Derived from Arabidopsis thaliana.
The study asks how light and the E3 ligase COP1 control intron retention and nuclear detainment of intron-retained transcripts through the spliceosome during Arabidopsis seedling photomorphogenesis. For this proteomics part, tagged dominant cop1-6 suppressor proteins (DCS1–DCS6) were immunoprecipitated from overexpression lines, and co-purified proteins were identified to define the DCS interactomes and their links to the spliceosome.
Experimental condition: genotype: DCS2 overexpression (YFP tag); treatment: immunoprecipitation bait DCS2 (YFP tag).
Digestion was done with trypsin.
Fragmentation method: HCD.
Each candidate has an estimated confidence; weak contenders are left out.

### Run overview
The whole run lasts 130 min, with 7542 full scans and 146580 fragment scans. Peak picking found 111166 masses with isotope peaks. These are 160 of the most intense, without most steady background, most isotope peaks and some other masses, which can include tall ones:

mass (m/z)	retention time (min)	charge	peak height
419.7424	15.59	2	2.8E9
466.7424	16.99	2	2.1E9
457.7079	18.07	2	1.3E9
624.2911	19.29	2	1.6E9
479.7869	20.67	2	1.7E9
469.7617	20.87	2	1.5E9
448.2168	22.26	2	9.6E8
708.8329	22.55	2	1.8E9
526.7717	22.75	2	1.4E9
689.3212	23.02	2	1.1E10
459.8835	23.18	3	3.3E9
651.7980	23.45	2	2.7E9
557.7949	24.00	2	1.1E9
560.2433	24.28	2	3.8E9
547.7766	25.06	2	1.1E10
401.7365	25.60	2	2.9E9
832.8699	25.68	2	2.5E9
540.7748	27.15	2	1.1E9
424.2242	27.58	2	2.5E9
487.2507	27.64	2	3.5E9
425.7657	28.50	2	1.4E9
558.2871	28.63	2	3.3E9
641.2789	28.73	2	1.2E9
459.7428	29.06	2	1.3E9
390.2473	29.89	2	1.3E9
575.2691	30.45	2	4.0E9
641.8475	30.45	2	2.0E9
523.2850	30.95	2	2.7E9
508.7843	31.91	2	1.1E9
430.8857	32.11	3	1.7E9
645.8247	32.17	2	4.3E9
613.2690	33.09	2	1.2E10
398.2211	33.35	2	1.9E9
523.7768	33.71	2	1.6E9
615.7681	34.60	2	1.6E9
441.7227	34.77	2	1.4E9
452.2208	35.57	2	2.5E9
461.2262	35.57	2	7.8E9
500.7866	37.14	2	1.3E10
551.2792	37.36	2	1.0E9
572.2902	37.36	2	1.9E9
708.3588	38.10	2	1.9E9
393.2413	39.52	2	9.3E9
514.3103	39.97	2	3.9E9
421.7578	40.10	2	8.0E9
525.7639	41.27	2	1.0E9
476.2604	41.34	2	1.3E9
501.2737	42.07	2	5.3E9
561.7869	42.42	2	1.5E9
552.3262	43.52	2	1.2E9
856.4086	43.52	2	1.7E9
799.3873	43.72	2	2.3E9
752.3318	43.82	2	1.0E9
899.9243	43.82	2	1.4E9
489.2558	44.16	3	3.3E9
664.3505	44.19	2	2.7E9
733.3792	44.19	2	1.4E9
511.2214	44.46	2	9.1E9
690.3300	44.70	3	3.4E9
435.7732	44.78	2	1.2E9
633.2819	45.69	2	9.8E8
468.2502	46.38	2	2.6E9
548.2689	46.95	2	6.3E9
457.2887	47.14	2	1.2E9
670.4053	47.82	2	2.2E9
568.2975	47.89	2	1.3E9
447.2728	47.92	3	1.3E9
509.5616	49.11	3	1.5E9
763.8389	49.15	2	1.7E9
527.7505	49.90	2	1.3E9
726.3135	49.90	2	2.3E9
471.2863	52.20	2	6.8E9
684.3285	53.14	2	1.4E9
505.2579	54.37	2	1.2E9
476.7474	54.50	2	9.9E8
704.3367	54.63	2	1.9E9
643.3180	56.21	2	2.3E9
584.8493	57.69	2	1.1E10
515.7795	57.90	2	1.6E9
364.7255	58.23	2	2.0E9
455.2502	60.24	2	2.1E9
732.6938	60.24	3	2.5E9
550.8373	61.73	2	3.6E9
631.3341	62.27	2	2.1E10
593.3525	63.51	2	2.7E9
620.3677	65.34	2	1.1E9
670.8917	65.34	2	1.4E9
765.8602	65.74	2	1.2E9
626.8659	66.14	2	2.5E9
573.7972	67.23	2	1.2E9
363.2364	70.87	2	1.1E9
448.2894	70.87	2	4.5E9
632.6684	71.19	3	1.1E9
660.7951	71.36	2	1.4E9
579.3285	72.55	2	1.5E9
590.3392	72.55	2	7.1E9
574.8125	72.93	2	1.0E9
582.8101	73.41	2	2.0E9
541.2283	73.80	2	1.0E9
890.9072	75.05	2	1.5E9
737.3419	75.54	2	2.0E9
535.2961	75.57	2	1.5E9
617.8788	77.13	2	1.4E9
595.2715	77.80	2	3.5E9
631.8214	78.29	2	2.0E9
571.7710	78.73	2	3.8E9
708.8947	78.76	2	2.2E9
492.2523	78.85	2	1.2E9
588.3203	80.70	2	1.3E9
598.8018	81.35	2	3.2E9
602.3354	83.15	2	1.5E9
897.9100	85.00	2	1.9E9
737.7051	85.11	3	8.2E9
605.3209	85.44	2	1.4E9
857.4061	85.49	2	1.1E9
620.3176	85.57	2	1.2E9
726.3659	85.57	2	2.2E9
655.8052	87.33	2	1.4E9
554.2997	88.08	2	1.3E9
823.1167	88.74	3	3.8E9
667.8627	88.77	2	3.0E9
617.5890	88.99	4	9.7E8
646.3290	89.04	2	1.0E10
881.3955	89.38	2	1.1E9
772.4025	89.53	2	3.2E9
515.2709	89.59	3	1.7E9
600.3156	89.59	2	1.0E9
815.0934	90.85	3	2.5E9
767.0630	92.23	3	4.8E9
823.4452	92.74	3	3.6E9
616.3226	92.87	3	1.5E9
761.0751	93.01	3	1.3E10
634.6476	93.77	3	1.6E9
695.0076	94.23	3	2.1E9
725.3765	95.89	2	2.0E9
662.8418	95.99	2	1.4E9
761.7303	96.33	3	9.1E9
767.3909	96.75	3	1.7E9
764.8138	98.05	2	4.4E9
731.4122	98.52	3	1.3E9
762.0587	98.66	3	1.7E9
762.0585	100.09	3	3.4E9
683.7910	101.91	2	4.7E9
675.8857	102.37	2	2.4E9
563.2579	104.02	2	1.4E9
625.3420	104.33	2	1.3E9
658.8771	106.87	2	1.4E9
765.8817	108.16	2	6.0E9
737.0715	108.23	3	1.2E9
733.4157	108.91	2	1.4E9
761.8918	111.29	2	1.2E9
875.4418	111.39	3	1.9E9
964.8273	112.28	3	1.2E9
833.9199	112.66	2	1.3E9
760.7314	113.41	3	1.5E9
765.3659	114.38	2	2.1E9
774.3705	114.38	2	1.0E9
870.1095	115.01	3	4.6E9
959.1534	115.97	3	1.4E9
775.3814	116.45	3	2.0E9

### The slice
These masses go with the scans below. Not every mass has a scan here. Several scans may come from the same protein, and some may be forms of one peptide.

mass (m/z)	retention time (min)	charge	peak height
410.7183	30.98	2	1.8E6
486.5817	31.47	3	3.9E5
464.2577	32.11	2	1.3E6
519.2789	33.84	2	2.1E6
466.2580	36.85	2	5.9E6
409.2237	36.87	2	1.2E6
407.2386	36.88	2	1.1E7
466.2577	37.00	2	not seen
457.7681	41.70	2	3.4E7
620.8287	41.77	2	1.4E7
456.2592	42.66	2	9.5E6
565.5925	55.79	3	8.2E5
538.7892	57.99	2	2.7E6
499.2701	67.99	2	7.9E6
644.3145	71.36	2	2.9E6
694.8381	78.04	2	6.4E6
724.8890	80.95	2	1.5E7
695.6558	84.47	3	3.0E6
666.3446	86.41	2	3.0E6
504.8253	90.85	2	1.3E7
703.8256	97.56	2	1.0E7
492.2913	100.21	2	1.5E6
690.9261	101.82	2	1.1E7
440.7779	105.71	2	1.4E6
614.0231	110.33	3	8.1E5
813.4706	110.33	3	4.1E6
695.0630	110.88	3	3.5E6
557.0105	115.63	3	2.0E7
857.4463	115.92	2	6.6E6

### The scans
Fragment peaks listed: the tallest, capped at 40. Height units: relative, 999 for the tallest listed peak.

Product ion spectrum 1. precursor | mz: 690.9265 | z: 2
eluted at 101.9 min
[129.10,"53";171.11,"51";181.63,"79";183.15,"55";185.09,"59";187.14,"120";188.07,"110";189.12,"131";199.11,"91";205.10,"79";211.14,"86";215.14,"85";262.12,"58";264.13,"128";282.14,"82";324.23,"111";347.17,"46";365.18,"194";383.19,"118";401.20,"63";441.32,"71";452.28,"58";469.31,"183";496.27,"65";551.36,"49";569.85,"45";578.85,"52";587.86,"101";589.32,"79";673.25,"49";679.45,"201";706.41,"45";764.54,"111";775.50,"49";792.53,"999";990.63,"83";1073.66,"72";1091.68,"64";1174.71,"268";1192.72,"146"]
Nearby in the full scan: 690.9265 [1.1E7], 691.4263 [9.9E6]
Best candidate: KLNLPILPTTTIG
How sure: 0.99
Alternatives: -
From: 5-methyltetrahydropteroyltriglutamate--homocysteine methyltransferase 1 (MS1, O50008) (or a close relative)
Marked peaks: y2-H2O 171.11; LP-CO internal 183.15; TI-CO internal 187.14; y2 189.12; PT internal 199.11; LP internal 211.14; TI internal 215.14; LPI internal 324.23; PTTT internal 401.20; a4 441.32; b4-NH3 452.28; b4 469.31; b11-H2O(2+) 587.86; y6 589.32; b6 679.45; a7 764.54; b7-NH3 775.50; b7 792.53; b9 990.63; b10-H2O 1073.66; b10 1091.68; b11-H2O 1174.71; b11 1192.72

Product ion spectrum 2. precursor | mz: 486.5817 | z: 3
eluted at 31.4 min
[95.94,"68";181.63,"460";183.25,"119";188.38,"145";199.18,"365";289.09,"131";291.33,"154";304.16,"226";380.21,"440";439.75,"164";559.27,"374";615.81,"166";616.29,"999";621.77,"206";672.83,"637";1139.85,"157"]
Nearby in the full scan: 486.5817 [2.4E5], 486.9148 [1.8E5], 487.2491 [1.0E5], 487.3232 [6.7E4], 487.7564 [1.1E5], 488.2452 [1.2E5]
Best candidate: ILNNEDIGREER
How sure: 0.90
Alternatives: -
From: Uncharacterized protein (C24_LOCUS13339, A0A5S9XE43)
Marked peaks: a2 199.18; y2 304.16; y6(2+) 380.21; y9(2+) 559.27; y10(2+) 616.29; y11(2+) 672.83

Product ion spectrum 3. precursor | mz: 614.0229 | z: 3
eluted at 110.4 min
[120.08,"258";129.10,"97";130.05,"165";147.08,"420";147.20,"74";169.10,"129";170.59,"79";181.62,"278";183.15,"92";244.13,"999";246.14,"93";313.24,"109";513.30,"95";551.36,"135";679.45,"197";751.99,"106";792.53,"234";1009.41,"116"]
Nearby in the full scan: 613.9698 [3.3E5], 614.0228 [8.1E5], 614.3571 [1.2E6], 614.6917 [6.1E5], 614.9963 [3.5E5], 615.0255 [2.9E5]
Best candidate: KLNLPILPTTTIGSFPQ
How sure: 0.90
Alternatives: -
From: 5-methyltetrahydropteroyltriglutamate--homocysteine methyltransferase 1 (MS1, O50008) (or a close relative)
Marked peaks: Imm-F 120.08; y1-NH3 130.05; y1 147.08; y2 244.13; b6 679.45; b7 792.53

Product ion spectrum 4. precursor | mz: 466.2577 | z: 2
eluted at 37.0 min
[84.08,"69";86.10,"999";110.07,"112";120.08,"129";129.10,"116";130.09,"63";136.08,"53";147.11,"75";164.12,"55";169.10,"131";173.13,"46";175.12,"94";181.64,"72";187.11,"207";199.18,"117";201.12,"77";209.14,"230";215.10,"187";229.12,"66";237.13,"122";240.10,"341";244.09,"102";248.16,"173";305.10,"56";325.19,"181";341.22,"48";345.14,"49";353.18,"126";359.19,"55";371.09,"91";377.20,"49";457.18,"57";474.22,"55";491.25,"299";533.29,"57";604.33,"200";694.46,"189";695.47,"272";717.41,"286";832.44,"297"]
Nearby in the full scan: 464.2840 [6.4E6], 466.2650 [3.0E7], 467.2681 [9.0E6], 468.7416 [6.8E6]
Best candidate: VDLINETK
How sure: 0.99
Alternatives: -
From: 5-methyltetrahydropteroyltriglutamate--homocysteine methyltransferase 1 (MS1, O50008) (or a close relative)
Marked peaks: Imm-K-NH3 84.08; Imm-L/I 86.10; y1-H2O 129.10; y1-NH3 130.09; y1 147.11; a2 187.11; DL-CO internal 201.12; b2 215.10; DL internal 229.12; NE internal 244.09; y2 248.16; LIN internal 341.22; NET internal 345.14; y3-H2O 359.19; y3 377.20; y4-NH3 474.22; y4 491.25; y5 604.33; y6 717.41; y7 832.44

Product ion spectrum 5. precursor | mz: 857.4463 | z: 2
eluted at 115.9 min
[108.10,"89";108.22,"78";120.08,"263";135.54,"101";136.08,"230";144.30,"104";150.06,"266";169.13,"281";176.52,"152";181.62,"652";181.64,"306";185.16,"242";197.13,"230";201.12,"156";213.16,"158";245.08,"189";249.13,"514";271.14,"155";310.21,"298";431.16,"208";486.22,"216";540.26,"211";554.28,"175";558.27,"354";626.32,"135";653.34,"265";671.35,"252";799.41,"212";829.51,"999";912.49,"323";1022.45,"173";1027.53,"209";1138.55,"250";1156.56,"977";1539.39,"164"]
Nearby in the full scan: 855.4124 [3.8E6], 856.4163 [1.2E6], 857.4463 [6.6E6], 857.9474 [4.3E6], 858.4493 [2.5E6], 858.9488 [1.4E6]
Best candidate: AAGATWIQLDEPVLVM
How sure: 0.99
Alternatives: -
From: 5-methyltetrahydropteroyltriglutamate--homocysteine methyltransferase 1 (MS1, O50008)
Marked peaks: y1 150.06; PV-CO internal 169.13; VL-CO internal 185.16; PV internal 197.13; VL internal 213.16; DE internal 245.08; y2 249.13; b4 271.14; PVL internal 310.21; QLDE internal 486.22; b6-H2O 540.26; b6 558.27; b7-H2O 653.34; b7 671.35; b8 799.41; b9 912.49; b10 1027.53; b11-H2O 1138.55; b11 1156.56

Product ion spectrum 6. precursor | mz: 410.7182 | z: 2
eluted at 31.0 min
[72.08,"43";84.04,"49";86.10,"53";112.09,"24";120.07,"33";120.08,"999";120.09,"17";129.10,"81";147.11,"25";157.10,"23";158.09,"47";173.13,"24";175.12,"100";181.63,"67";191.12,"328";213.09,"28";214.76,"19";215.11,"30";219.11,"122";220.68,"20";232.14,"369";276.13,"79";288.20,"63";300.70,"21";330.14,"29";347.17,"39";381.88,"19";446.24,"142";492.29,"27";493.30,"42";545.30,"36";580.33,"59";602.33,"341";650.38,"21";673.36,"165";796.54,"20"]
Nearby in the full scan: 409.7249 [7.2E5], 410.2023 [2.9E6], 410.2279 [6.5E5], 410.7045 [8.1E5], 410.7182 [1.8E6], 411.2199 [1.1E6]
Best candidate: FAGVVDGR
How sure: 0.99
Alternatives: -
From: 5-methyltetrahydropteroyltriglutamate--homocysteine methyltransferase 1 (MS1, O50008) (or a close relative)
Marked peaks: Imm-V 72.08; Imm-R-NH3 112.09; Imm-F 120.08; GV-CO internal 129.10; GV internal 157.10; y1-NH3 158.09; y1 175.12; a2 191.12; y2-NH3 215.11; b2 219.11; y2 232.14; b3 276.13; y3-NH3 330.14; y3 347.17; y4 446.24; y5 545.30; y6 602.33; y7 673.36

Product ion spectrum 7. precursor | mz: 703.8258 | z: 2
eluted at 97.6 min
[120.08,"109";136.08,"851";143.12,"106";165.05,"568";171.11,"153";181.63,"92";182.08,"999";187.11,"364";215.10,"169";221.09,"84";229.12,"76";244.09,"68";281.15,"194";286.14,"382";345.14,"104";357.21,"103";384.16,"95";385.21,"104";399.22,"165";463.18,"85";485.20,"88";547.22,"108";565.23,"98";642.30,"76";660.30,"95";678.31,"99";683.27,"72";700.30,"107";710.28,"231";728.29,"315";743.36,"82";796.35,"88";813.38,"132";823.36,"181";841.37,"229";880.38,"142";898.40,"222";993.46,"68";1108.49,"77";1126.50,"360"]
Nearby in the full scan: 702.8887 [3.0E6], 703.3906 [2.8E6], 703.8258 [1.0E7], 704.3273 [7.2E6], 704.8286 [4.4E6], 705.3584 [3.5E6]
Best candidate: YGYTGGEIGLDVY
How sure: 0.99
Alternatives: -
From: 5-methyltetrahydropteroyltriglutamate--homocysteine methyltransferase 1 (MS1, O50008)
Marked peaks: Imm-Y 136.08; IG-CO internal 143.12; IG internal 171.11; y1 182.08; DV-CO internal 187.11; DV internal 215.10; b2 221.09; LD internal 229.12; GGE internal 244.09; y2 281.15; GLD internal 286.14; TGGE internal 345.14; b3 384.16; GLDV internal 385.21; IGLD internal 399.22; b4 485.20; a7 700.30; b7-H2O 710.28; b7 728.29; a8 813.38; b8-H2O 823.36; b8 841.37; b9-H2O 880.38; b9 898.40; b10-H2O 993.46; b11-H2O 1108.49; b11 1126.50

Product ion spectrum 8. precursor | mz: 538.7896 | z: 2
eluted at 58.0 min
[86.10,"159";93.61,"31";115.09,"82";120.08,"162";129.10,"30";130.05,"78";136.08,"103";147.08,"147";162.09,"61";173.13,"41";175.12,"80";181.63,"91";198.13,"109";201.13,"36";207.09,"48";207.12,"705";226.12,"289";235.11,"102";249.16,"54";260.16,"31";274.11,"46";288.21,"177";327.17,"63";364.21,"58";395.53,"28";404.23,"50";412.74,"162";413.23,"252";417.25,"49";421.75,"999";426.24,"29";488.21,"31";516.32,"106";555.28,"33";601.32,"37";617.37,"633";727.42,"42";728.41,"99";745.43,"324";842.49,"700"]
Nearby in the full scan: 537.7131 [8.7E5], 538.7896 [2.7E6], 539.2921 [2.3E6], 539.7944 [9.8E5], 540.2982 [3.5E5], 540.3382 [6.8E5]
Best candidate: SFPQTVELR
How sure: 0.99
Alternatives: -
From: 5-methyltetrahydropteroyltriglutamate--homocysteine methyltransferase 1 (MS1, O50008) (or a close relative)
Marked peaks: Imm-L/I 86.10; Imm-F 120.08; TV-CO internal 173.13; y1 175.12; PQ-CO internal 198.13; TV internal 201.13; a2 207.12; PQ internal 226.12; b2 235.11; y2 288.21; PQT internal 327.17; y6-H2O(2+) 364.21; y7-H2O(2+) 412.74; y7-NH3(2+) 413.23; y3 417.25; y7(2+) 421.75; y4 516.32; y5 617.37; y6-H2O 727.42; y6-NH3 728.41; y6 745.43; y7 842.49

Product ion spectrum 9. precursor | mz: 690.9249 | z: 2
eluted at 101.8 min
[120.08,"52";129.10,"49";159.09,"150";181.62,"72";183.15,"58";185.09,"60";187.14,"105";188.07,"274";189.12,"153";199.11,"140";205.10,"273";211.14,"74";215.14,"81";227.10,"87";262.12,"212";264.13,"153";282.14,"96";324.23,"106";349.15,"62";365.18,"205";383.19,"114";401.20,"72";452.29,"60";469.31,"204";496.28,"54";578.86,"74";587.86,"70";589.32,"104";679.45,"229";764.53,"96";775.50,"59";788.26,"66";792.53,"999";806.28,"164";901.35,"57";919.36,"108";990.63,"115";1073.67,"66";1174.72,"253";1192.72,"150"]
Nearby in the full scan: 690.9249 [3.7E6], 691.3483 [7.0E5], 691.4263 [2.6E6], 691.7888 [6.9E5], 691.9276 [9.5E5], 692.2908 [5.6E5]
Same precursor as scan 1 and at about the same time. Shared peaks include scan 1's b4, b6, b7, b9, b11, y2 and y6.
Best candidate: KLNLPILPTTTIG
How sure: 0.90
Alternatives: -
From: 5-methyltetrahydropteroyltriglutamate--homocysteine methyltransferase 1 (MS1, O50008) (or a close relative)
Marked peaks: LP-CO internal 183.15; TI-CO internal 187.14; y2 189.12; PT internal 199.11; LP internal 211.14; TI internal 215.14; LPI internal 324.23; PTTT internal 401.20; b4-NH3 452.29; b4 469.31; b11-H2O(2+) 587.86; y6 589.32; b6 679.45; a7 764.53; b7-NH3 775.50; b7 792.53; b9 990.63; b10-H2O 1073.67; b11-H2O 1174.72; b11 1192.72

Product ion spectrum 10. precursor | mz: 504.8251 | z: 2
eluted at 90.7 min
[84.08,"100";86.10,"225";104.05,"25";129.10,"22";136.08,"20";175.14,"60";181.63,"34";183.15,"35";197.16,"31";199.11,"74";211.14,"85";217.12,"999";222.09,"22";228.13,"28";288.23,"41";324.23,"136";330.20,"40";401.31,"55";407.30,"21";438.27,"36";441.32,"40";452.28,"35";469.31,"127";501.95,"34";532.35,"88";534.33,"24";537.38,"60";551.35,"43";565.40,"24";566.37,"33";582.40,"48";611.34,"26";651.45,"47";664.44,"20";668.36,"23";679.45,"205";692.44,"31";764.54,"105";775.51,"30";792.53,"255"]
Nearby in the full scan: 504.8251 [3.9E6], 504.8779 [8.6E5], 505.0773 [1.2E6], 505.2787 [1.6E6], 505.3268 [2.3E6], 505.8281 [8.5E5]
Against scan 9, this peptide measures about 372.20 Da lighter. Shared peaks include scan 9's b4, b6 and b7. Shifted by that mass: scan 9's y6 to 217.12 (y2 here).
Best candidate: KLNLPILPT
How sure: 0.98
Alternatives: -
From: 5-methyltetrahydropteroyltriglutamate--homocysteine methyltransferase 1 (MS1, O50008) (or a close relative)
Marked peaks: Imm-K-NH3 84.08; Imm-L/I 86.10; LP-CO internal 183.15; y2-H2O 199.11; LP internal 211.14; y2 217.12; LN internal 228.13; LPI internal 324.23; y3 330.20; LNLP internal 438.27; a4 441.32; b4-NH3 452.28; b4 469.31; b5 566.37; a6 651.45; b6 679.45; a7 764.54; b7-NH3 775.51; b7 792.53

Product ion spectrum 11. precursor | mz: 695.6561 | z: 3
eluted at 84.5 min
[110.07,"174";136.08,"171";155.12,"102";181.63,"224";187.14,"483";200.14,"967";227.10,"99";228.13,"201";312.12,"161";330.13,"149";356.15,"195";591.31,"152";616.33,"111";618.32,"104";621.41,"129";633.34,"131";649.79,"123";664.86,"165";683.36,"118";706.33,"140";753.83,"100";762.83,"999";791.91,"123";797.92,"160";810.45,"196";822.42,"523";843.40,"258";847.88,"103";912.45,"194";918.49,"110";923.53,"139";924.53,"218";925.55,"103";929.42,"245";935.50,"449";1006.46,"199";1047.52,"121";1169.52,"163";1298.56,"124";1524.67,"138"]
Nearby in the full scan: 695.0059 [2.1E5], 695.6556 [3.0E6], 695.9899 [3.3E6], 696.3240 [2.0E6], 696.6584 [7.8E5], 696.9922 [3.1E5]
Best candidate: NIYGLPEEYYHDSELSR
How sure: 0.99
Alternatives: -
From: Protein PLASTID TRANSCRIPTIONALLY ACTIVE 14 (PTAC14, Q84JF5)
Marked peaks: Imm-H 110.07; Imm-Y 136.08; a2 200.14; PE internal 227.10; b2 228.13; PEE internal 356.15; y5 591.31; y10(2+) 649.79; y6 706.33; y12-H2O(2+) 753.83; y12(2+) 762.83; y7 843.40; y14(2+) 847.88; y15(2+) 929.42; y8 1006.46; y9 1169.52; y10 1298.56; y12 1524.67

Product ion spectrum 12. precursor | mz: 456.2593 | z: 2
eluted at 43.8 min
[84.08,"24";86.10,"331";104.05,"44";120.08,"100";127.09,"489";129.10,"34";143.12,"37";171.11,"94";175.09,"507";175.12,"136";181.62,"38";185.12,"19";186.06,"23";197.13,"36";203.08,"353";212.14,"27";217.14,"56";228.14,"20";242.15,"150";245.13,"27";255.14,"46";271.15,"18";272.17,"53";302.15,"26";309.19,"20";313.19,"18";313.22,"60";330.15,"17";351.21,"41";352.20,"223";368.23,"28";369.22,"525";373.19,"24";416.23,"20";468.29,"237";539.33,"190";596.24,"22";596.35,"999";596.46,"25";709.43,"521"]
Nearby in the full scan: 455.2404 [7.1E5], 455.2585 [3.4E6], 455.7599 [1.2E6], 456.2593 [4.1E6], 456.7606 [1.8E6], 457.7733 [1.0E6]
Best candidate: AMLGAVPPR
How sure: 0.99
Alternatives: -
From: 5-methyltetrahydropteroyltriglutamate--homocysteine methyltransferase 1 (MS1, O50008)
Marked peaks: Imm-L/I 86.10; Imm-M 104.05; LG-CO internal 143.12; LG internal 171.11; a2 175.09; y1 175.12; VP internal 197.13; b2 203.08; ML-CO internal 217.14; GAV internal 228.14; LGA internal 242.15; ML internal 245.13; y2-NH3 255.14; y2 272.17; MLG internal 302.15; y3-H2O 351.21; y3-NH3 352.20; y3 369.22; b4 373.19; y4 468.29; y5 539.33; y6 596.35; y7 709.43

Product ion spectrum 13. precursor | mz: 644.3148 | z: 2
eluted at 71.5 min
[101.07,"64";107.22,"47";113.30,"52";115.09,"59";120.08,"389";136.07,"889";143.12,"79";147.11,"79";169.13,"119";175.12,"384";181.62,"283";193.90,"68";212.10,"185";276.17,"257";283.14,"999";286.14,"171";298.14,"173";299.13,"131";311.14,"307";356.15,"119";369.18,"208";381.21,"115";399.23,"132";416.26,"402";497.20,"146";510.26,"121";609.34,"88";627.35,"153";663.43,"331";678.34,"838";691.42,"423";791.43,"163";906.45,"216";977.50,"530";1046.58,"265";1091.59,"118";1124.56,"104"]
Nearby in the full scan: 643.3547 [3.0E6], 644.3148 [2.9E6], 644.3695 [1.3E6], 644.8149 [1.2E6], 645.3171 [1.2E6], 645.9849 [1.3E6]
Best candidate: YFADIPAEAYK
How sure: 0.99
Alternatives: -
From: 5-methyltetrahydropteroyltriglutamate--homocysteine methyltransferase 1 (MS1, O50008) (or a close relative)
Marked peaks: Imm-F 120.08; Imm-Y 136.07; y1 147.11; a2 283.14; PAE internal 298.14; b2 311.14; PAEA internal 369.18; y3 381.21; b4 497.20; y4 510.26; y6 678.34; y7 791.43; y8 906.45; y9 977.50; y10 1124.56

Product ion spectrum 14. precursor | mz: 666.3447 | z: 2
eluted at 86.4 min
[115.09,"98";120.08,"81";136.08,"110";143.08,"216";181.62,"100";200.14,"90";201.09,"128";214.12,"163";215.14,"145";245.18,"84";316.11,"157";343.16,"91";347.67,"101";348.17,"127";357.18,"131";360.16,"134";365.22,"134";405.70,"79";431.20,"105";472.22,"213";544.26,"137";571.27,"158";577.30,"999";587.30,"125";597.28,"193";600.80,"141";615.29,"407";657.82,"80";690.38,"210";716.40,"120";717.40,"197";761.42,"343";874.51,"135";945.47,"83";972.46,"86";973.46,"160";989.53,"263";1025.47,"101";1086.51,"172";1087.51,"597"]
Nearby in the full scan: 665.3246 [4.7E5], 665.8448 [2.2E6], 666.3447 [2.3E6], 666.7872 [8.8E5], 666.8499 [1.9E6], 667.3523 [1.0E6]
Best candidate: AAAEDLAIPDFAK
How sure: 0.99
Alternatives: -
From: Uncharacterized protein (C24_LOCUS13339, A0A5S9XE43)
Marked peaks: a2 115.09; Imm-F 120.08; b2 143.08; y2-H2O 200.14; AE internal 201.09; b3 214.12; AED internal 316.11; b4 343.16; PDF internal 360.16; y3 365.22; b6 571.27; y5 577.30; y6 690.38; y7 761.42; y8 874.51; y9 989.53

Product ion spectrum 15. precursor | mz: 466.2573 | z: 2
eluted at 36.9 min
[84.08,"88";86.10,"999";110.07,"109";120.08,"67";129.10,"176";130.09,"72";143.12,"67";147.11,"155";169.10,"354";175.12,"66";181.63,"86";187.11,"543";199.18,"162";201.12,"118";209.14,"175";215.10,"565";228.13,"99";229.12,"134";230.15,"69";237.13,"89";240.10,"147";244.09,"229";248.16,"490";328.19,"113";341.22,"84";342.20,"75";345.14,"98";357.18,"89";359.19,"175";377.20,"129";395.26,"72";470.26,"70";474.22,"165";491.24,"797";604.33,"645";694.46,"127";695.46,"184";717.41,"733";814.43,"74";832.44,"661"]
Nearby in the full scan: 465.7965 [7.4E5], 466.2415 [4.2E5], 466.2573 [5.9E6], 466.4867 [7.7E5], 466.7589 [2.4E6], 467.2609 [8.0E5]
Same precursor as scan 4 and at about the same time. Shared peaks include that scan's b2, y1, y2, y3, y4, y5, y6 and y7.
Best candidate: VDLINETK
How sure: 0.99
Alternatives: -
From: 5-methyltetrahydropteroyltriglutamate--homocysteine methyltransferase 1 (MS1, O50008) (or a close relative)
Marked peaks: Imm-K-NH3 84.08; Imm-L/I 86.10; y1-H2O 129.10; y1-NH3 130.09; y1 147.11; a2 187.11; DL-CO internal 201.12; b2 215.10; IN internal 228.13; DL internal 229.12; y2-H2O 230.15; NE internal 244.09; y2 248.16; b3 328.19; LIN internal 341.22; DLI internal 342.20; NET internal 345.14; INE internal 357.18; y3-H2O 359.19; y3 377.20; LINE internal 470.26; y4-NH3 474.22; y4 491.24; y5 604.33; y6 717.41; y7-H2O 814.43; y7 832.44

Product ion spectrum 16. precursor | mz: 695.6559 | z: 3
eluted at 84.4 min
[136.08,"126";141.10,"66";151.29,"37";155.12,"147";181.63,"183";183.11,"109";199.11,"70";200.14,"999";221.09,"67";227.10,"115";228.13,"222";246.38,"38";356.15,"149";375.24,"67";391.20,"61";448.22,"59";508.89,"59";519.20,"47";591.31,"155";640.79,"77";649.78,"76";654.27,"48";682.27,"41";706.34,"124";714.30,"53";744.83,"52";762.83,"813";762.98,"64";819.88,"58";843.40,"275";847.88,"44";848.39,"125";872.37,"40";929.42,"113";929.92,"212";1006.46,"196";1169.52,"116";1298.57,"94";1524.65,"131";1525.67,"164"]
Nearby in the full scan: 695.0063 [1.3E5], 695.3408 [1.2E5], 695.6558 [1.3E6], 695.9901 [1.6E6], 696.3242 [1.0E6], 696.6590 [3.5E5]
Same precursor as scan 11 and at about the same time. The peaks in common include that scan's y8, y9, y10, y10(2+), y12, y12(2+), y14(2+) and y15(2+).
Best candidate: NIYGLPEEYYHDSELSR
How sure: 0.99
Alternatives: -
From: Protein PLASTID TRANSCRIPTIONALLY ACTIVE 14 (PTAC14, Q84JF5)
Marked peaks: Imm-Y 136.08; PE-CO internal 199.11; a2 200.14; YG internal 221.09; PE internal 227.10; b2 228.13; PEE internal 356.15; y3 375.24; b3 391.20; b4 448.22; y5 591.31; y10-H2O(2+) 640.79; y10(2+) 649.78; PEEYY internal 682.27; y6 706.34; y11(2+) 714.30; y12(2+) 762.83; y7 843.40; y14(2+) 847.88; y15(2+) 929.42; y15(2+) isotope 929.92; y8 1006.46; y9 1169.52; y10 1298.57; y12 1524.65; y12 isotope 1525.67

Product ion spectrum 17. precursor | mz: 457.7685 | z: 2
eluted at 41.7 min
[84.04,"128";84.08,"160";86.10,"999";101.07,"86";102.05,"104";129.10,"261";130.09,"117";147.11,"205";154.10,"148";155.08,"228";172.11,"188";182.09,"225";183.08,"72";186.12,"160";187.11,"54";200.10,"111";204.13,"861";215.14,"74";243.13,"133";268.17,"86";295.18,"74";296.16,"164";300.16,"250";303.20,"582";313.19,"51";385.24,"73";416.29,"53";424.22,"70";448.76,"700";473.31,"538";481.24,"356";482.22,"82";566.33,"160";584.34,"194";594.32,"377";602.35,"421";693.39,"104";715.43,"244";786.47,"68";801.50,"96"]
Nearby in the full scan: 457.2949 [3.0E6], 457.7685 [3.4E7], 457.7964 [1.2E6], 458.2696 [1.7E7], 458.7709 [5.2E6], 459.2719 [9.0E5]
Best candidate: QALEGIVGK
How sure: 0.99
Alternatives: -
From: 5-methyltetrahydropteroyltriglutamate--homocysteine methyltransferase 1 (MS1, O50008)
Marked peaks: Imm-E-H2O 84.04; Imm-K-NH3 84.08; Imm-L/I 86.10; a1 101.07; Imm-E 102.05; y1-H2O 129.10; y1-NH3 130.09; y1 147.11; a2 172.11; b2-H2O 182.09; b2-NH3 183.08; y2-H2O 186.12; y2-NH3 187.11; b2 200.10; y2 204.13; LE-CO internal 215.14; LE internal 243.13; b3-H2O 295.18; b3-NH3 296.16; LEG internal 300.16; y3 303.20; b3 313.19; y4 416.29; b4-H2O 424.22; prec-H2O(2+) 448.76; y5 473.31; b5-H2O 481.24; b5-NH3 482.22; y6-H2O 584.34; b6-H2O 594.32; y6 602.35; b7-H2O 693.39; y7 715.43; y8 786.47

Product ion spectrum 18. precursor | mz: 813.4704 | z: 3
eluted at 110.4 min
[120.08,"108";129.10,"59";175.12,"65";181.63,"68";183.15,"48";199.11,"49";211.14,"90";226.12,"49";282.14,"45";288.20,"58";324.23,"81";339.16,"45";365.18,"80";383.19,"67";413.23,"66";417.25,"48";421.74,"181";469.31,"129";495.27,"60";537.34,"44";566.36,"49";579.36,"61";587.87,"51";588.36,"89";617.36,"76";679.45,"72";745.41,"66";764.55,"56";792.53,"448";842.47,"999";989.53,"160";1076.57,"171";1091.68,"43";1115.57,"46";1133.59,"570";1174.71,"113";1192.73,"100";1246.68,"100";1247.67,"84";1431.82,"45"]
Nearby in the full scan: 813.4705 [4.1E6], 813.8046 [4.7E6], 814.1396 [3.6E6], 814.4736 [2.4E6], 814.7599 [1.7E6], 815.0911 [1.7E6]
Relative to scan 3, the neutral mass is about 598.34 Da heavier. The two peak together, so the shorter may have broken off the longer in the ion source. The peaks in common include scan 3's b6 and b7. Moved by the same mass: that scan's y1 to 745.41 (y6 here), y2 to 842.47 (y7 here).
Best candidate: KLNLPILPTTTIGSFPQTVELR
How sure: 0.99
Alternatives: -
From: 5-methyltetrahydropteroyltriglutamate--homocysteine methyltransferase 1 (MS1, O50008) (or a close relative)
Marked peaks: Imm-F 120.08; y1 175.12; LP-CO internal 183.15; PT internal 199.11; LP internal 211.14; PQ internal 226.12; y2 288.20; LPI internal 324.23; y7-NH3(2+) 413.23; y3 417.25; y7(2+) 421.74; b4 469.31; y8(2+) 495.27; b10-H2O(2+) 537.34; b5 566.36; b11-H2O(2+) 587.87; b11-NH3(2+) 588.36; y5 617.36; b6 679.45; y6 745.41; b7 792.53; y7 842.47; y8 989.53; y9 1076.57; b10 1091.68; y10-H2O 1115.57; y10 1133.59; b11-H2O 1174.71; b11 1192.73; y11 1246.68

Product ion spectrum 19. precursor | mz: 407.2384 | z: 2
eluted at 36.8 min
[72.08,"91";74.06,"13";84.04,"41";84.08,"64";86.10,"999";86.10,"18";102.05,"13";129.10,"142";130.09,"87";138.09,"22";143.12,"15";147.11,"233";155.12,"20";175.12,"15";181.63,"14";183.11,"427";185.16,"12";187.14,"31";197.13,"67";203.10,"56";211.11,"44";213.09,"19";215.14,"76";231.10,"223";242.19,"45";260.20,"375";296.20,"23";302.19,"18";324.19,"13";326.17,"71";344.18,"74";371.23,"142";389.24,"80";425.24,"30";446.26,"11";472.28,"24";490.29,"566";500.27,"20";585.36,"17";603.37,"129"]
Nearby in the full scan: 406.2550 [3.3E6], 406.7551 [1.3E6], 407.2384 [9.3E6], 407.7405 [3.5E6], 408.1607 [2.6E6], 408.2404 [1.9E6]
Best candidate: E(-18.01)VITELK
How sure: 0.45
Alternatives: E(-18.01)VLTELK [0.45]
The I/L forms fit the peaks equally well.
From: 5-methyltetrahydropteroyltriglutamate--homocysteine methyltransferase 1 (MS1, O50008) (or a close relative)
Marked peaks for the leading candidate: Imm-V 72.08; Imm-T 74.06; a1 84.04; Imm-K-NH3 84.08; Imm-L/I 86.10; Imm-E 102.05; y1-H2O 129.10; y1-NH3 130.09; y1 147.11; a2 183.11; IT-CO internal 187.14; IT-H2O internal 197.13; TE-CO internal 203.10; b2 211.11; TE-H2O internal 213.09; IT internal 215.14; TE internal 231.10; y2-H2O 242.19; y2 260.20; a3 296.20; y5(2+) 302.19; b3 324.19; ITE-H2O internal 326.17; ITE internal 344.18; y3-H2O 371.23; y3 389.24; b4 425.24; y4-H2O 472.28; y4 490.29; y5-H2O 585.36; y5 603.37

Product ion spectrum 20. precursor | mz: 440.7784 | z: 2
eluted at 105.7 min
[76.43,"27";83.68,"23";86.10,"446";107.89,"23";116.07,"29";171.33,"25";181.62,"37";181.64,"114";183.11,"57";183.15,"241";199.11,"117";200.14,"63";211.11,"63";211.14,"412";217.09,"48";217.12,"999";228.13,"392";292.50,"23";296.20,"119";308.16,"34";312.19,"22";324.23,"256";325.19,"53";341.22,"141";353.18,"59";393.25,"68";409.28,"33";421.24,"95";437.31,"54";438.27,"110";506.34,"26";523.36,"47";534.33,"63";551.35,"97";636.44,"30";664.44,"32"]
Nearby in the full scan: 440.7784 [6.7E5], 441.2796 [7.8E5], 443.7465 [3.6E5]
Against scan 10, this peptide measures about 128.09 Da lighter. Recurring here: scan 10's y2. Shifted by that mass: scan 10's b4 to 341.22 (b3 here), b5 to 438.27 (b4 here), b6 to 551.35 (b5 here), b7 to 664.44 (b6 here).
Best candidate: LNLPILPT
How sure: 0.98
Alternatives: -
From: 5-methyltetrahydropteroyltriglutamate--homocysteine methyltransferase 1 (MS1, O50008) (or a close relative)
Marked peaks: Imm-L/I 86.10; LP-CO internal 183.15; y2-H2O 199.11; a2 200.14; b2-NH3 211.11; LP internal 211.14; y2 217.12; b2 228.13; y3-H2O 312.19; LPI internal 324.23; NLP internal 325.19; b3 341.22; b4-NH3 421.24; LPIL internal 437.31; b4 438.27; a5 523.36; b5-NH3 534.33; b5 551.35; a6 636.44; b6 664.44

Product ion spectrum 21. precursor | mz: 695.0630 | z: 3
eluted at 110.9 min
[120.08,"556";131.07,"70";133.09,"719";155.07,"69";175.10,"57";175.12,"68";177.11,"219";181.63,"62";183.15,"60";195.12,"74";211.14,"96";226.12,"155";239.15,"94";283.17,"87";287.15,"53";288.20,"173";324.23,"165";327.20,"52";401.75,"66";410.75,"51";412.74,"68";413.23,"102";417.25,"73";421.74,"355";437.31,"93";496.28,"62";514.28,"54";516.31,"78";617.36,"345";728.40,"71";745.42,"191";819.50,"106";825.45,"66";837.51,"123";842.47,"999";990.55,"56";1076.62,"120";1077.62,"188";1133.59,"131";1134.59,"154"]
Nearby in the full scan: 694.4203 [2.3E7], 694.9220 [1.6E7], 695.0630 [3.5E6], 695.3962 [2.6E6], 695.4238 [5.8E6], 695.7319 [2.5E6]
Against scan 18, the neutral mass is about 355.22 Da lighter. Recurring here: scan 18's y1, y2, y3, y5, y6, y7, y7(2+) and y10. Shifted by that mass: scan 18's b5 to 211.14 (b2 here), b6 to 324.23 (b3 here), b7 to 437.31 (b4 here), b11 to 837.51 (b8 here).
Best candidate: LPILPTTTIGSFPQTVELR
How sure: 0.99
Alternatives: -
From: 5-methyltetrahydropteroyltriglutamate--homocysteine methyltransferase 1 (MS1, O50008) (or a close relative)
Marked peaks: Imm-F 120.08; y1 175.12; a2 183.15; b2 211.14; PQ internal 226.12; y2 288.20; b3 324.23; y7-H2O(2+) 412.74; y3 417.25; y7(2+) 421.74; b4 437.31; PTTTI internal 514.28; y4 516.31; y5 617.36; y6-NH3 728.40; y6 745.42; b8-H2O 819.50; y7-NH3 825.45; b8 837.51; y7 842.47; y10 1133.59; y10 isotope 1134.59

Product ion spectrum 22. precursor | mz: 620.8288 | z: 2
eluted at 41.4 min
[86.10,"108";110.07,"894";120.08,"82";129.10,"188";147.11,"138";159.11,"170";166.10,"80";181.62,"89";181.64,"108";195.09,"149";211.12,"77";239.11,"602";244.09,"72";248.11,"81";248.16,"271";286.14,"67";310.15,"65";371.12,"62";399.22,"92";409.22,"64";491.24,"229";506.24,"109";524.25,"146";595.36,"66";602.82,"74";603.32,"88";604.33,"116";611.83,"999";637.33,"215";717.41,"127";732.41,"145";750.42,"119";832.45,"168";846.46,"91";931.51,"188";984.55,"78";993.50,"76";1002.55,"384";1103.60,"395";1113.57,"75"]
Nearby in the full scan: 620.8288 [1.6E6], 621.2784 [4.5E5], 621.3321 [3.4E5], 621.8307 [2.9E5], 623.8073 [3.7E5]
Relative to scan 4, the neutral mass is about 309.14 Da heavier. Recurring here: scan 4's y1, y2, y4, y5, y6 and y7. Moved by the same mass: scan 4's b2 to 524.25 (b5 here).
Best candidate: HTAVDLINETK
How sure: 0.99
Alternatives: -
From: 5-methyltetrahydropteroyltriglutamate--homocysteine methyltransferase 1 (MS1, O50008) (or a close relative)
Marked peaks: Imm-L/I 86.10; Imm-H 110.07; y1-H2O 129.10; y1 147.11; a2 211.12; b2 239.11; NE internal 244.09; y2 248.16; AVD internal 286.14; b3 310.15; AVDL internal 399.22; b4 409.22; y4 491.24; b5-H2O 506.24; b5 524.25; y5 604.33; prec-H2O(2+) 611.83; b6 637.33; y6 717.41; b7-H2O 732.41; b7 750.42; y7 832.45; b8-H2O 846.46; y8 931.51; y9-H2O 984.55; b9 993.50; y9 1002.55; y10 1103.60

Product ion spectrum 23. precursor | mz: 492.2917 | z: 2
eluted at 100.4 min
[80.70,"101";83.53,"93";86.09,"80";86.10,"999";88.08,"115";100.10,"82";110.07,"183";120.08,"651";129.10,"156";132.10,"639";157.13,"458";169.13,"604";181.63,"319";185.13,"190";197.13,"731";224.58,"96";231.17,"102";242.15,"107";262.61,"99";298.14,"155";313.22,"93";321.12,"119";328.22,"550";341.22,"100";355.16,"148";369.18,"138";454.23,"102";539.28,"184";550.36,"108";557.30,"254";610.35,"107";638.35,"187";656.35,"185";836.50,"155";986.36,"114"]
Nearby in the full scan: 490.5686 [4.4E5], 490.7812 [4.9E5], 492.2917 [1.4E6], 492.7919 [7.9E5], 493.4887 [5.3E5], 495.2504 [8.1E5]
Best candidate: ALGVDTVPVL
How sure: 0.99
Alternatives: -
From: 5-methyltetrahydropteroyltriglutamate--homocysteine methyltransferase 1 (MS1, O50008)
Marked peaks: Imm-L/I 86.10; y1 132.10; a2 157.13; VP-CO internal 169.13; b2 185.13; VP internal 197.13; y2 231.17; b3 242.15; a4 313.22; y3 328.22; b4 341.22; b6-H2O 539.28; b6 557.30; b7-H2O 638.35; b7 656.35

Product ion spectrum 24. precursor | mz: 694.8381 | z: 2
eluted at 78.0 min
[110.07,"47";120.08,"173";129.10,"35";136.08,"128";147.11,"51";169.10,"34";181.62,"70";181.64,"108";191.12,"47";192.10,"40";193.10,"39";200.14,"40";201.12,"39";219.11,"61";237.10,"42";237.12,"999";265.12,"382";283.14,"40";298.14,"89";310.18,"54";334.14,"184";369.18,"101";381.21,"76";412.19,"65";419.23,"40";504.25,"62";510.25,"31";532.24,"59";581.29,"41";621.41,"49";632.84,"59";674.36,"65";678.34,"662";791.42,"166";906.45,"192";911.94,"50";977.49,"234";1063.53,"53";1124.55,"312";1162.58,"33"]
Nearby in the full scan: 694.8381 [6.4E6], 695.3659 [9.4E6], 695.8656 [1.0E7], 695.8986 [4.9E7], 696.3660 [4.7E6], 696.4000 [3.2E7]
Against scan 13, the neutral mass is about 101.05 Da heavier. The peaks in common include that scan's y1, y3, y4, y6, y7, y8, y9 and y10. Shifted by that mass: scan 13's b2 to 412.19 (b3 here).
Best candidate: TYFADIPAEAYK
How sure: 0.99
Alternatives: -
From: 5-methyltetrahydropteroyltriglutamate--homocysteine methyltransferase 1 (MS1, O50008) (or a close relative)
Marked peaks: Imm-F 120.08; y1-H2O 129.10; Imm-Y 136.08; y1 147.11; PA internal 169.10; FA-CO internal 191.12; FA internal 219.11; a2 237.12; b2 265.12; PAE internal 298.14; y2 310.18; FAD internal 334.14; PAEA internal 369.18; y3 381.21; b3 412.19; y4 510.25; PAEAY internal 532.24; y5 581.29; y6 678.34; y7 791.42; y8 906.45; y9 977.49; y10 1124.55

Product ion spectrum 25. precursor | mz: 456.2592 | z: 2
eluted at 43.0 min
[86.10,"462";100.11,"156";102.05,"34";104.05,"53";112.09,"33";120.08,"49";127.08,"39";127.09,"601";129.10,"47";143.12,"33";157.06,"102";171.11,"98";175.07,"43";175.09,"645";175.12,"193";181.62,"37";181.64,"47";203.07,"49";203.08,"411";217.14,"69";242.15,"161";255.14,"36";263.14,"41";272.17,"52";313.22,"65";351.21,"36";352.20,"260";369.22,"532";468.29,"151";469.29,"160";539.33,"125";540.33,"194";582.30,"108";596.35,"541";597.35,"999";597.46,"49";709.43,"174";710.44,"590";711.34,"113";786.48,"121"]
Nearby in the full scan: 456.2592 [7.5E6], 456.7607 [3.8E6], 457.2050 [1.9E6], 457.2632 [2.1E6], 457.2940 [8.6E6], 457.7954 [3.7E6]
Same precursor as scan 12. Recurring here: that scan's b2, y1, y2, y3, y4, y5, y6 and y7.
Best candidate: AMLGAVPPR
How sure: 0.99
Alternatives: -
From: 5-methyltetrahydropteroyltriglutamate--homocysteine methyltransferase 1 (MS1, O50008)
Marked peaks: Imm-L/I 86.10; Imm-M 104.05; Imm-R-NH3 112.09; LG-CO internal 143.12; LG internal 171.11; a2 175.09; y1 175.12; b2 203.08; LGA internal 242.15; y2-NH3 255.14; y2 272.17; y3-NH3 352.20; y3 369.22; y4 468.29; y5 539.33; y6 596.35; y7 709.43

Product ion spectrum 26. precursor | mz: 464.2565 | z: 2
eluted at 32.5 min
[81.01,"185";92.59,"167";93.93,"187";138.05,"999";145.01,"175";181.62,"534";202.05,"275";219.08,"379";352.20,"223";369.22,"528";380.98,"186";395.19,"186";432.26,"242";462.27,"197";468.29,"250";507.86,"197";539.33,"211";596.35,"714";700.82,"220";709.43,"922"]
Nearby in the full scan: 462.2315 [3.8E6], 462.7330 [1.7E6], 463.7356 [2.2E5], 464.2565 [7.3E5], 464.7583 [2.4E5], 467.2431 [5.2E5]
Against scan 12, the neutral mass is about 15.99 Da heavier. Recurring here: that scan's y3, y4, y5, y6 and y7. Shifted by that mass: scan 12's b2 to 219.08.
Best candidate: AM(+15.99)LGAVPPR
How sure: 0.99
Alternatives: -
From: 5-methyltetrahydropteroyltriglutamate--homocysteine methyltransferase 1 (MS1, O50008)
Marked peaks: b2 219.08; y3-NH3 352.20; y3 369.22; prec-CH4SO(2+) 432.26; y4 468.29; y5 539.33; y6 596.35; y7 709.43

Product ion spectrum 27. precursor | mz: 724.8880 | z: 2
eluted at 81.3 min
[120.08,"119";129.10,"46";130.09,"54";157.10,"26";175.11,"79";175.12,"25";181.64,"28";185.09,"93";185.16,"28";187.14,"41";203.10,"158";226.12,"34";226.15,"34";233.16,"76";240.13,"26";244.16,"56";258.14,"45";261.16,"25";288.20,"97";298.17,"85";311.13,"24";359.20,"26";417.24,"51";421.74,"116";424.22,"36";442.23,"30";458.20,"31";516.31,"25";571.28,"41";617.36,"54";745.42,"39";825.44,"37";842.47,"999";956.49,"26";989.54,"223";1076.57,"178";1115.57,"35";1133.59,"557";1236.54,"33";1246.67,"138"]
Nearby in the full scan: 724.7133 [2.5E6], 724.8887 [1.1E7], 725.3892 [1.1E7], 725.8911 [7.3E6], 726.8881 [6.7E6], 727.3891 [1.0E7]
Relative to scan 8, the neutral mass is about 372.20 Da heavier. Shared peaks include scan 8's y1, y2, y3, y4, y5, y6, y7 and y7(2+).
Best candidate: TTIGSFPQTVELR
How sure: 0.99
Alternatives: -
From: 5-methyltetrahydropteroyltriglutamate--homocysteine methyltransferase 1 (MS1, O50008) (or a close relative)
Marked peaks: Imm-F 120.08; a2 175.11; y1 175.12; b2-H2O 185.09; b2 203.10; PQ internal 226.12; IGS-H2O internal 240.13; IGS internal 258.14; y2 288.20; b3-H2O 298.17; y3 417.24; y7(2+) 421.74; b5-H2O 442.23; y4 516.31; y5 617.36; y6 745.42; y7-NH3 825.44; y7 842.47; y8 989.54; y9 1076.57; y10-H2O 1115.57; y10 1133.59; y11 1246.67

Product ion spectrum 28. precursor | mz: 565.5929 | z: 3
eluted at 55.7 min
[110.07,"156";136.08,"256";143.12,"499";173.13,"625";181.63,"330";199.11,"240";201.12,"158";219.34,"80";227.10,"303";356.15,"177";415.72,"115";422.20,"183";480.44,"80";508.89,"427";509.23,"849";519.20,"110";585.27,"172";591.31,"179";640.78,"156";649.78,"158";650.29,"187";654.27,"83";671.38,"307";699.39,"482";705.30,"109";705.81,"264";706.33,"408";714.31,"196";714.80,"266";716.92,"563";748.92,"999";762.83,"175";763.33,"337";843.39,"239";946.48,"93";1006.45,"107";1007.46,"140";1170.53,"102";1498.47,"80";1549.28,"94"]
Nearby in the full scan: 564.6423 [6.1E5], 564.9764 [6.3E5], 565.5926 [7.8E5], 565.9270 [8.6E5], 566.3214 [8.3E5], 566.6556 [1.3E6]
Against scan 16, the neutral mass is about 390.19 Da lighter. Recurring here: scan 16's y5, y6, y7, y8, y10(2+), y11(2+) and y12(2+).
Best candidate: GLPEEYYHDSELSR
How sure: 0.99
Alternatives: -
From: Protein PLASTID TRANSCRIPTIONALLY ACTIVE 14 (PTAC14, Q84JF5)
Marked peaks: Imm-H 110.07; Imm-Y 136.08; a2 143.12; PEE internal 356.15; y7(2+) 422.20; y12(3+) 508.89; y9(2+) 585.27; y5 591.31; y10-H2O(2+) 640.78; y10(2+) 649.78; y11-H2O(2+) 705.30; y11-NH3(2+) 705.81; y6 706.33; y11(2+) 714.31; y11(2+) isotope 714.80; y12(2+) 762.83; y7 843.39; y8 1006.45

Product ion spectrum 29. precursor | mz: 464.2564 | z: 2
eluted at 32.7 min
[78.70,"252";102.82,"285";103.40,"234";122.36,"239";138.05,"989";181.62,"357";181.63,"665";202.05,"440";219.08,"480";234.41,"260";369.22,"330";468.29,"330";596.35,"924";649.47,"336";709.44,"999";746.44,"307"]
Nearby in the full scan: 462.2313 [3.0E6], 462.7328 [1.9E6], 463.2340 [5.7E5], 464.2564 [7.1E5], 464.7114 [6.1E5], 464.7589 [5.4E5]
Same precursor as scan 26 and at about the same time. The peaks in common include scan 26's b2, y3, y4, y6 and y7.
Best candidate: AM(+15.99)LGAVPPR
How sure: 0.99
Alternatives: -
From: 5-methyltetrahydropteroyltriglutamate--homocysteine methyltransferase 1 (MS1, O50008)
Marked peaks: b2 219.08; y3 369.22; y4 468.29; y6 596.35; y7 709.44

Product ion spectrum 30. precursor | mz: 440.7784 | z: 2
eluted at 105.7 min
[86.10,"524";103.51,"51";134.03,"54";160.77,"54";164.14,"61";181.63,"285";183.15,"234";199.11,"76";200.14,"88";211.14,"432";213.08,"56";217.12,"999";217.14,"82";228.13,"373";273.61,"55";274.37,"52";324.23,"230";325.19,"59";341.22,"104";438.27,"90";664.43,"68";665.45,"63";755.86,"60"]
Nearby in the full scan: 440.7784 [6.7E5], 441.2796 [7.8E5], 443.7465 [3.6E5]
Same precursor as scan 20 and at about the same time. The peaks in common include scan 20's b2, b3, b4 and y2.
Best candidate: LNLPILPT
How sure: 0.98
Alternatives: -
From: 5-methyltetrahydropteroyltriglutamate--homocysteine methyltransferase 1 (MS1, O50008) (or a close relative)
Marked peaks: Imm-L/I 86.10; LP-CO internal 183.15; y2-H2O 199.11; a2 200.14; LP internal 211.14; y2 217.12; b2 228.13; LPI internal 324.23; b3 341.22; b4 438.27

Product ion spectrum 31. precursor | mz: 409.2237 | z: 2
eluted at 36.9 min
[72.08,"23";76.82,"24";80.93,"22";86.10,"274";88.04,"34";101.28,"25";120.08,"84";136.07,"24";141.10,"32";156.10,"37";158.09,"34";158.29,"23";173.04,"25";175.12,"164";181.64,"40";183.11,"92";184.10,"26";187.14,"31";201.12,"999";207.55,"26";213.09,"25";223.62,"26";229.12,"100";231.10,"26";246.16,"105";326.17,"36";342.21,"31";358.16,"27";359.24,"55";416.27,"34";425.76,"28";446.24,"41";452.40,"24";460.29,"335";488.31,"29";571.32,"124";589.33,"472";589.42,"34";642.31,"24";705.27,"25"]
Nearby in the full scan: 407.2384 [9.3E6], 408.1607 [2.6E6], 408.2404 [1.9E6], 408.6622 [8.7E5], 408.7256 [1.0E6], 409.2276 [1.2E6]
Best candidate: DLETIAR
How sure: 0.55
Alternatives: EVETLAR [0.20]; anything else [0.25]
Another sequence also explains some of the peaks.
Marked peaks for the leading candidate: Imm-L/I 86.10; a1 88.04; y1-NH3 158.09; y1 175.12; a2 201.12; ET-H2O internal 213.09; b2 229.12; ET internal 231.10; y2 246.16; y3-NH3 342.21; b3 358.16; y3 359.24; y4 460.29; y5-H2O 571.32; y5 589.33

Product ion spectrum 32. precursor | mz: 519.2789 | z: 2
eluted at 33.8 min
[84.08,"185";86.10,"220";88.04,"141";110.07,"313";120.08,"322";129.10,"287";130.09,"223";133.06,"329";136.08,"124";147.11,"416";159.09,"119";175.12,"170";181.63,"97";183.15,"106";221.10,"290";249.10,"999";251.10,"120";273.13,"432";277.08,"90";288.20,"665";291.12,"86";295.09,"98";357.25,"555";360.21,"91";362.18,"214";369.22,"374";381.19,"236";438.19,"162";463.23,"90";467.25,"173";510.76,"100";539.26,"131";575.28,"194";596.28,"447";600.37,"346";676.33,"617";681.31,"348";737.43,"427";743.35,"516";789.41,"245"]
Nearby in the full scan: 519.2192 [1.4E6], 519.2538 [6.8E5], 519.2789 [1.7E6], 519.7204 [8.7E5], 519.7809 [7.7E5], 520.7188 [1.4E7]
Best candidate: NWHSGVPLK
How sure: 0.99
Alternatives: -
From: Protein PLASTID TRANSCRIPTIONALLY ACTIVE 14 (PTAC14, Q84JF5)
Marked peaks: Imm-K-NH3 84.08; Imm-L/I 86.10; Imm-H 110.07; y1-H2O 129.10; y1-NH3 130.09; y1 147.11; Imm-W 159.09; a2 273.13; y3 357.25; y7-H2O(2+) 360.21; y7(2+) 369.22; HSGV internal 381.19; b3 438.19; prec-NH3(2+) 510.76; y6 600.37; b6 681.31; y7 737.43

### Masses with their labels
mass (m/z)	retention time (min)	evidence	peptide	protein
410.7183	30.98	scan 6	FAGVVDGR	MS1 (or a close relative)
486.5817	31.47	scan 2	ILNNEDIGREER	Uncharacterized protein (A0A5S9XE43)
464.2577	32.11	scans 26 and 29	AM(+15.99)LGAVPPR	MS1
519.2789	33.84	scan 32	NWHSGVPLK	PTAC14
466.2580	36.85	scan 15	VDLINETK	MS1 (or a close relative)
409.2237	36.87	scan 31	DLETIAR (uncertain)	-
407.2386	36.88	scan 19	E(-18.01)VITELK (I or L uncertain)	MS1 (or a close relative)
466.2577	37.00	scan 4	VDLINETK	MS1 (or a close relative)
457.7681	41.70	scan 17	QALEGIVGK	MS1
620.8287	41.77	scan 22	HTAVDLINETK	MS1 (or a close relative)
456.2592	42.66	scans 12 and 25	AMLGAVPPR	MS1
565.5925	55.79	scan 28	GLPEEYYHDSELSR	PTAC14
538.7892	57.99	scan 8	SFPQTVELR	MS1 (or a close relative)
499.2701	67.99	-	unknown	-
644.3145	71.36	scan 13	YFADIPAEAYK	MS1 (or a close relative)
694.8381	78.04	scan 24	TYFADIPAEAYK	MS1 (or a close relative)
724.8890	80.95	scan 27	TTIGSFPQTVELR	MS1 (or a close relative)
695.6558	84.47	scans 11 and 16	NIYGLPEEYYHDSELSR	PTAC14
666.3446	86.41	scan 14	AAAEDLAIPDFAK	Uncharacterized protein (A0A5S9XE43)
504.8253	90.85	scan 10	KLNLPILPT	MS1 (or a close relative)
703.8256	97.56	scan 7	YGYTGGEIGLDVY	MS1
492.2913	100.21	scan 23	ALGVDTVPVL	MS1
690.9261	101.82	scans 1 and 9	KLNLPILPTTTIG	MS1 (or a close relative)
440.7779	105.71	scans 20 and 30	LNLPILPT	MS1 (or a close relative)
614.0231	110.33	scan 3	KLNLPILPTTTIGSFPQ	MS1 (or a close relative)
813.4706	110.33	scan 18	KLNLPILPTTTIGSFPQTVELR	MS1 (or a close relative)
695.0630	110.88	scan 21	LPILPTTTIGSFPQTVELR	MS1 (or a close relative)
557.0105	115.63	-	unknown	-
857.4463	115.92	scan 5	AAGATWIQLDEPVLVM	MS1

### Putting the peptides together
- Scans 1, 3, 4, 5, 6, 7, 8, 9, 10, 12, 13, 15, 17, 18, 19, 20, 21, 22, 23, 24, 25, 26, 27, 29 and 30: 19 peptides of 5-methyltetrahydropteroyltriglutamate--homocysteine methyltransferase 1 (MS1, O50008). These scans cover residues 73-94, 146-155, 190-212, 242-253, 289-296, 311-319, 332-342 and 426-447 of its 765 residues. 14 of the peptides could also come from a close relative.
- Scans 2 and 14: 2 peptides of Uncharacterized protein (C24_LOCUS13339, A0A5S9XE43). These scans cover residues 388-400 and 929-940 of its 1199 residues.
- Scans 11, 16, 28 and 32: 3 peptides of Protein PLASTID TRANSCRIPTIONALLY ACTIVE 14 (PTAC14, Q84JF5). These scans cover residues 231-239 and 367-383 of its 483 residues.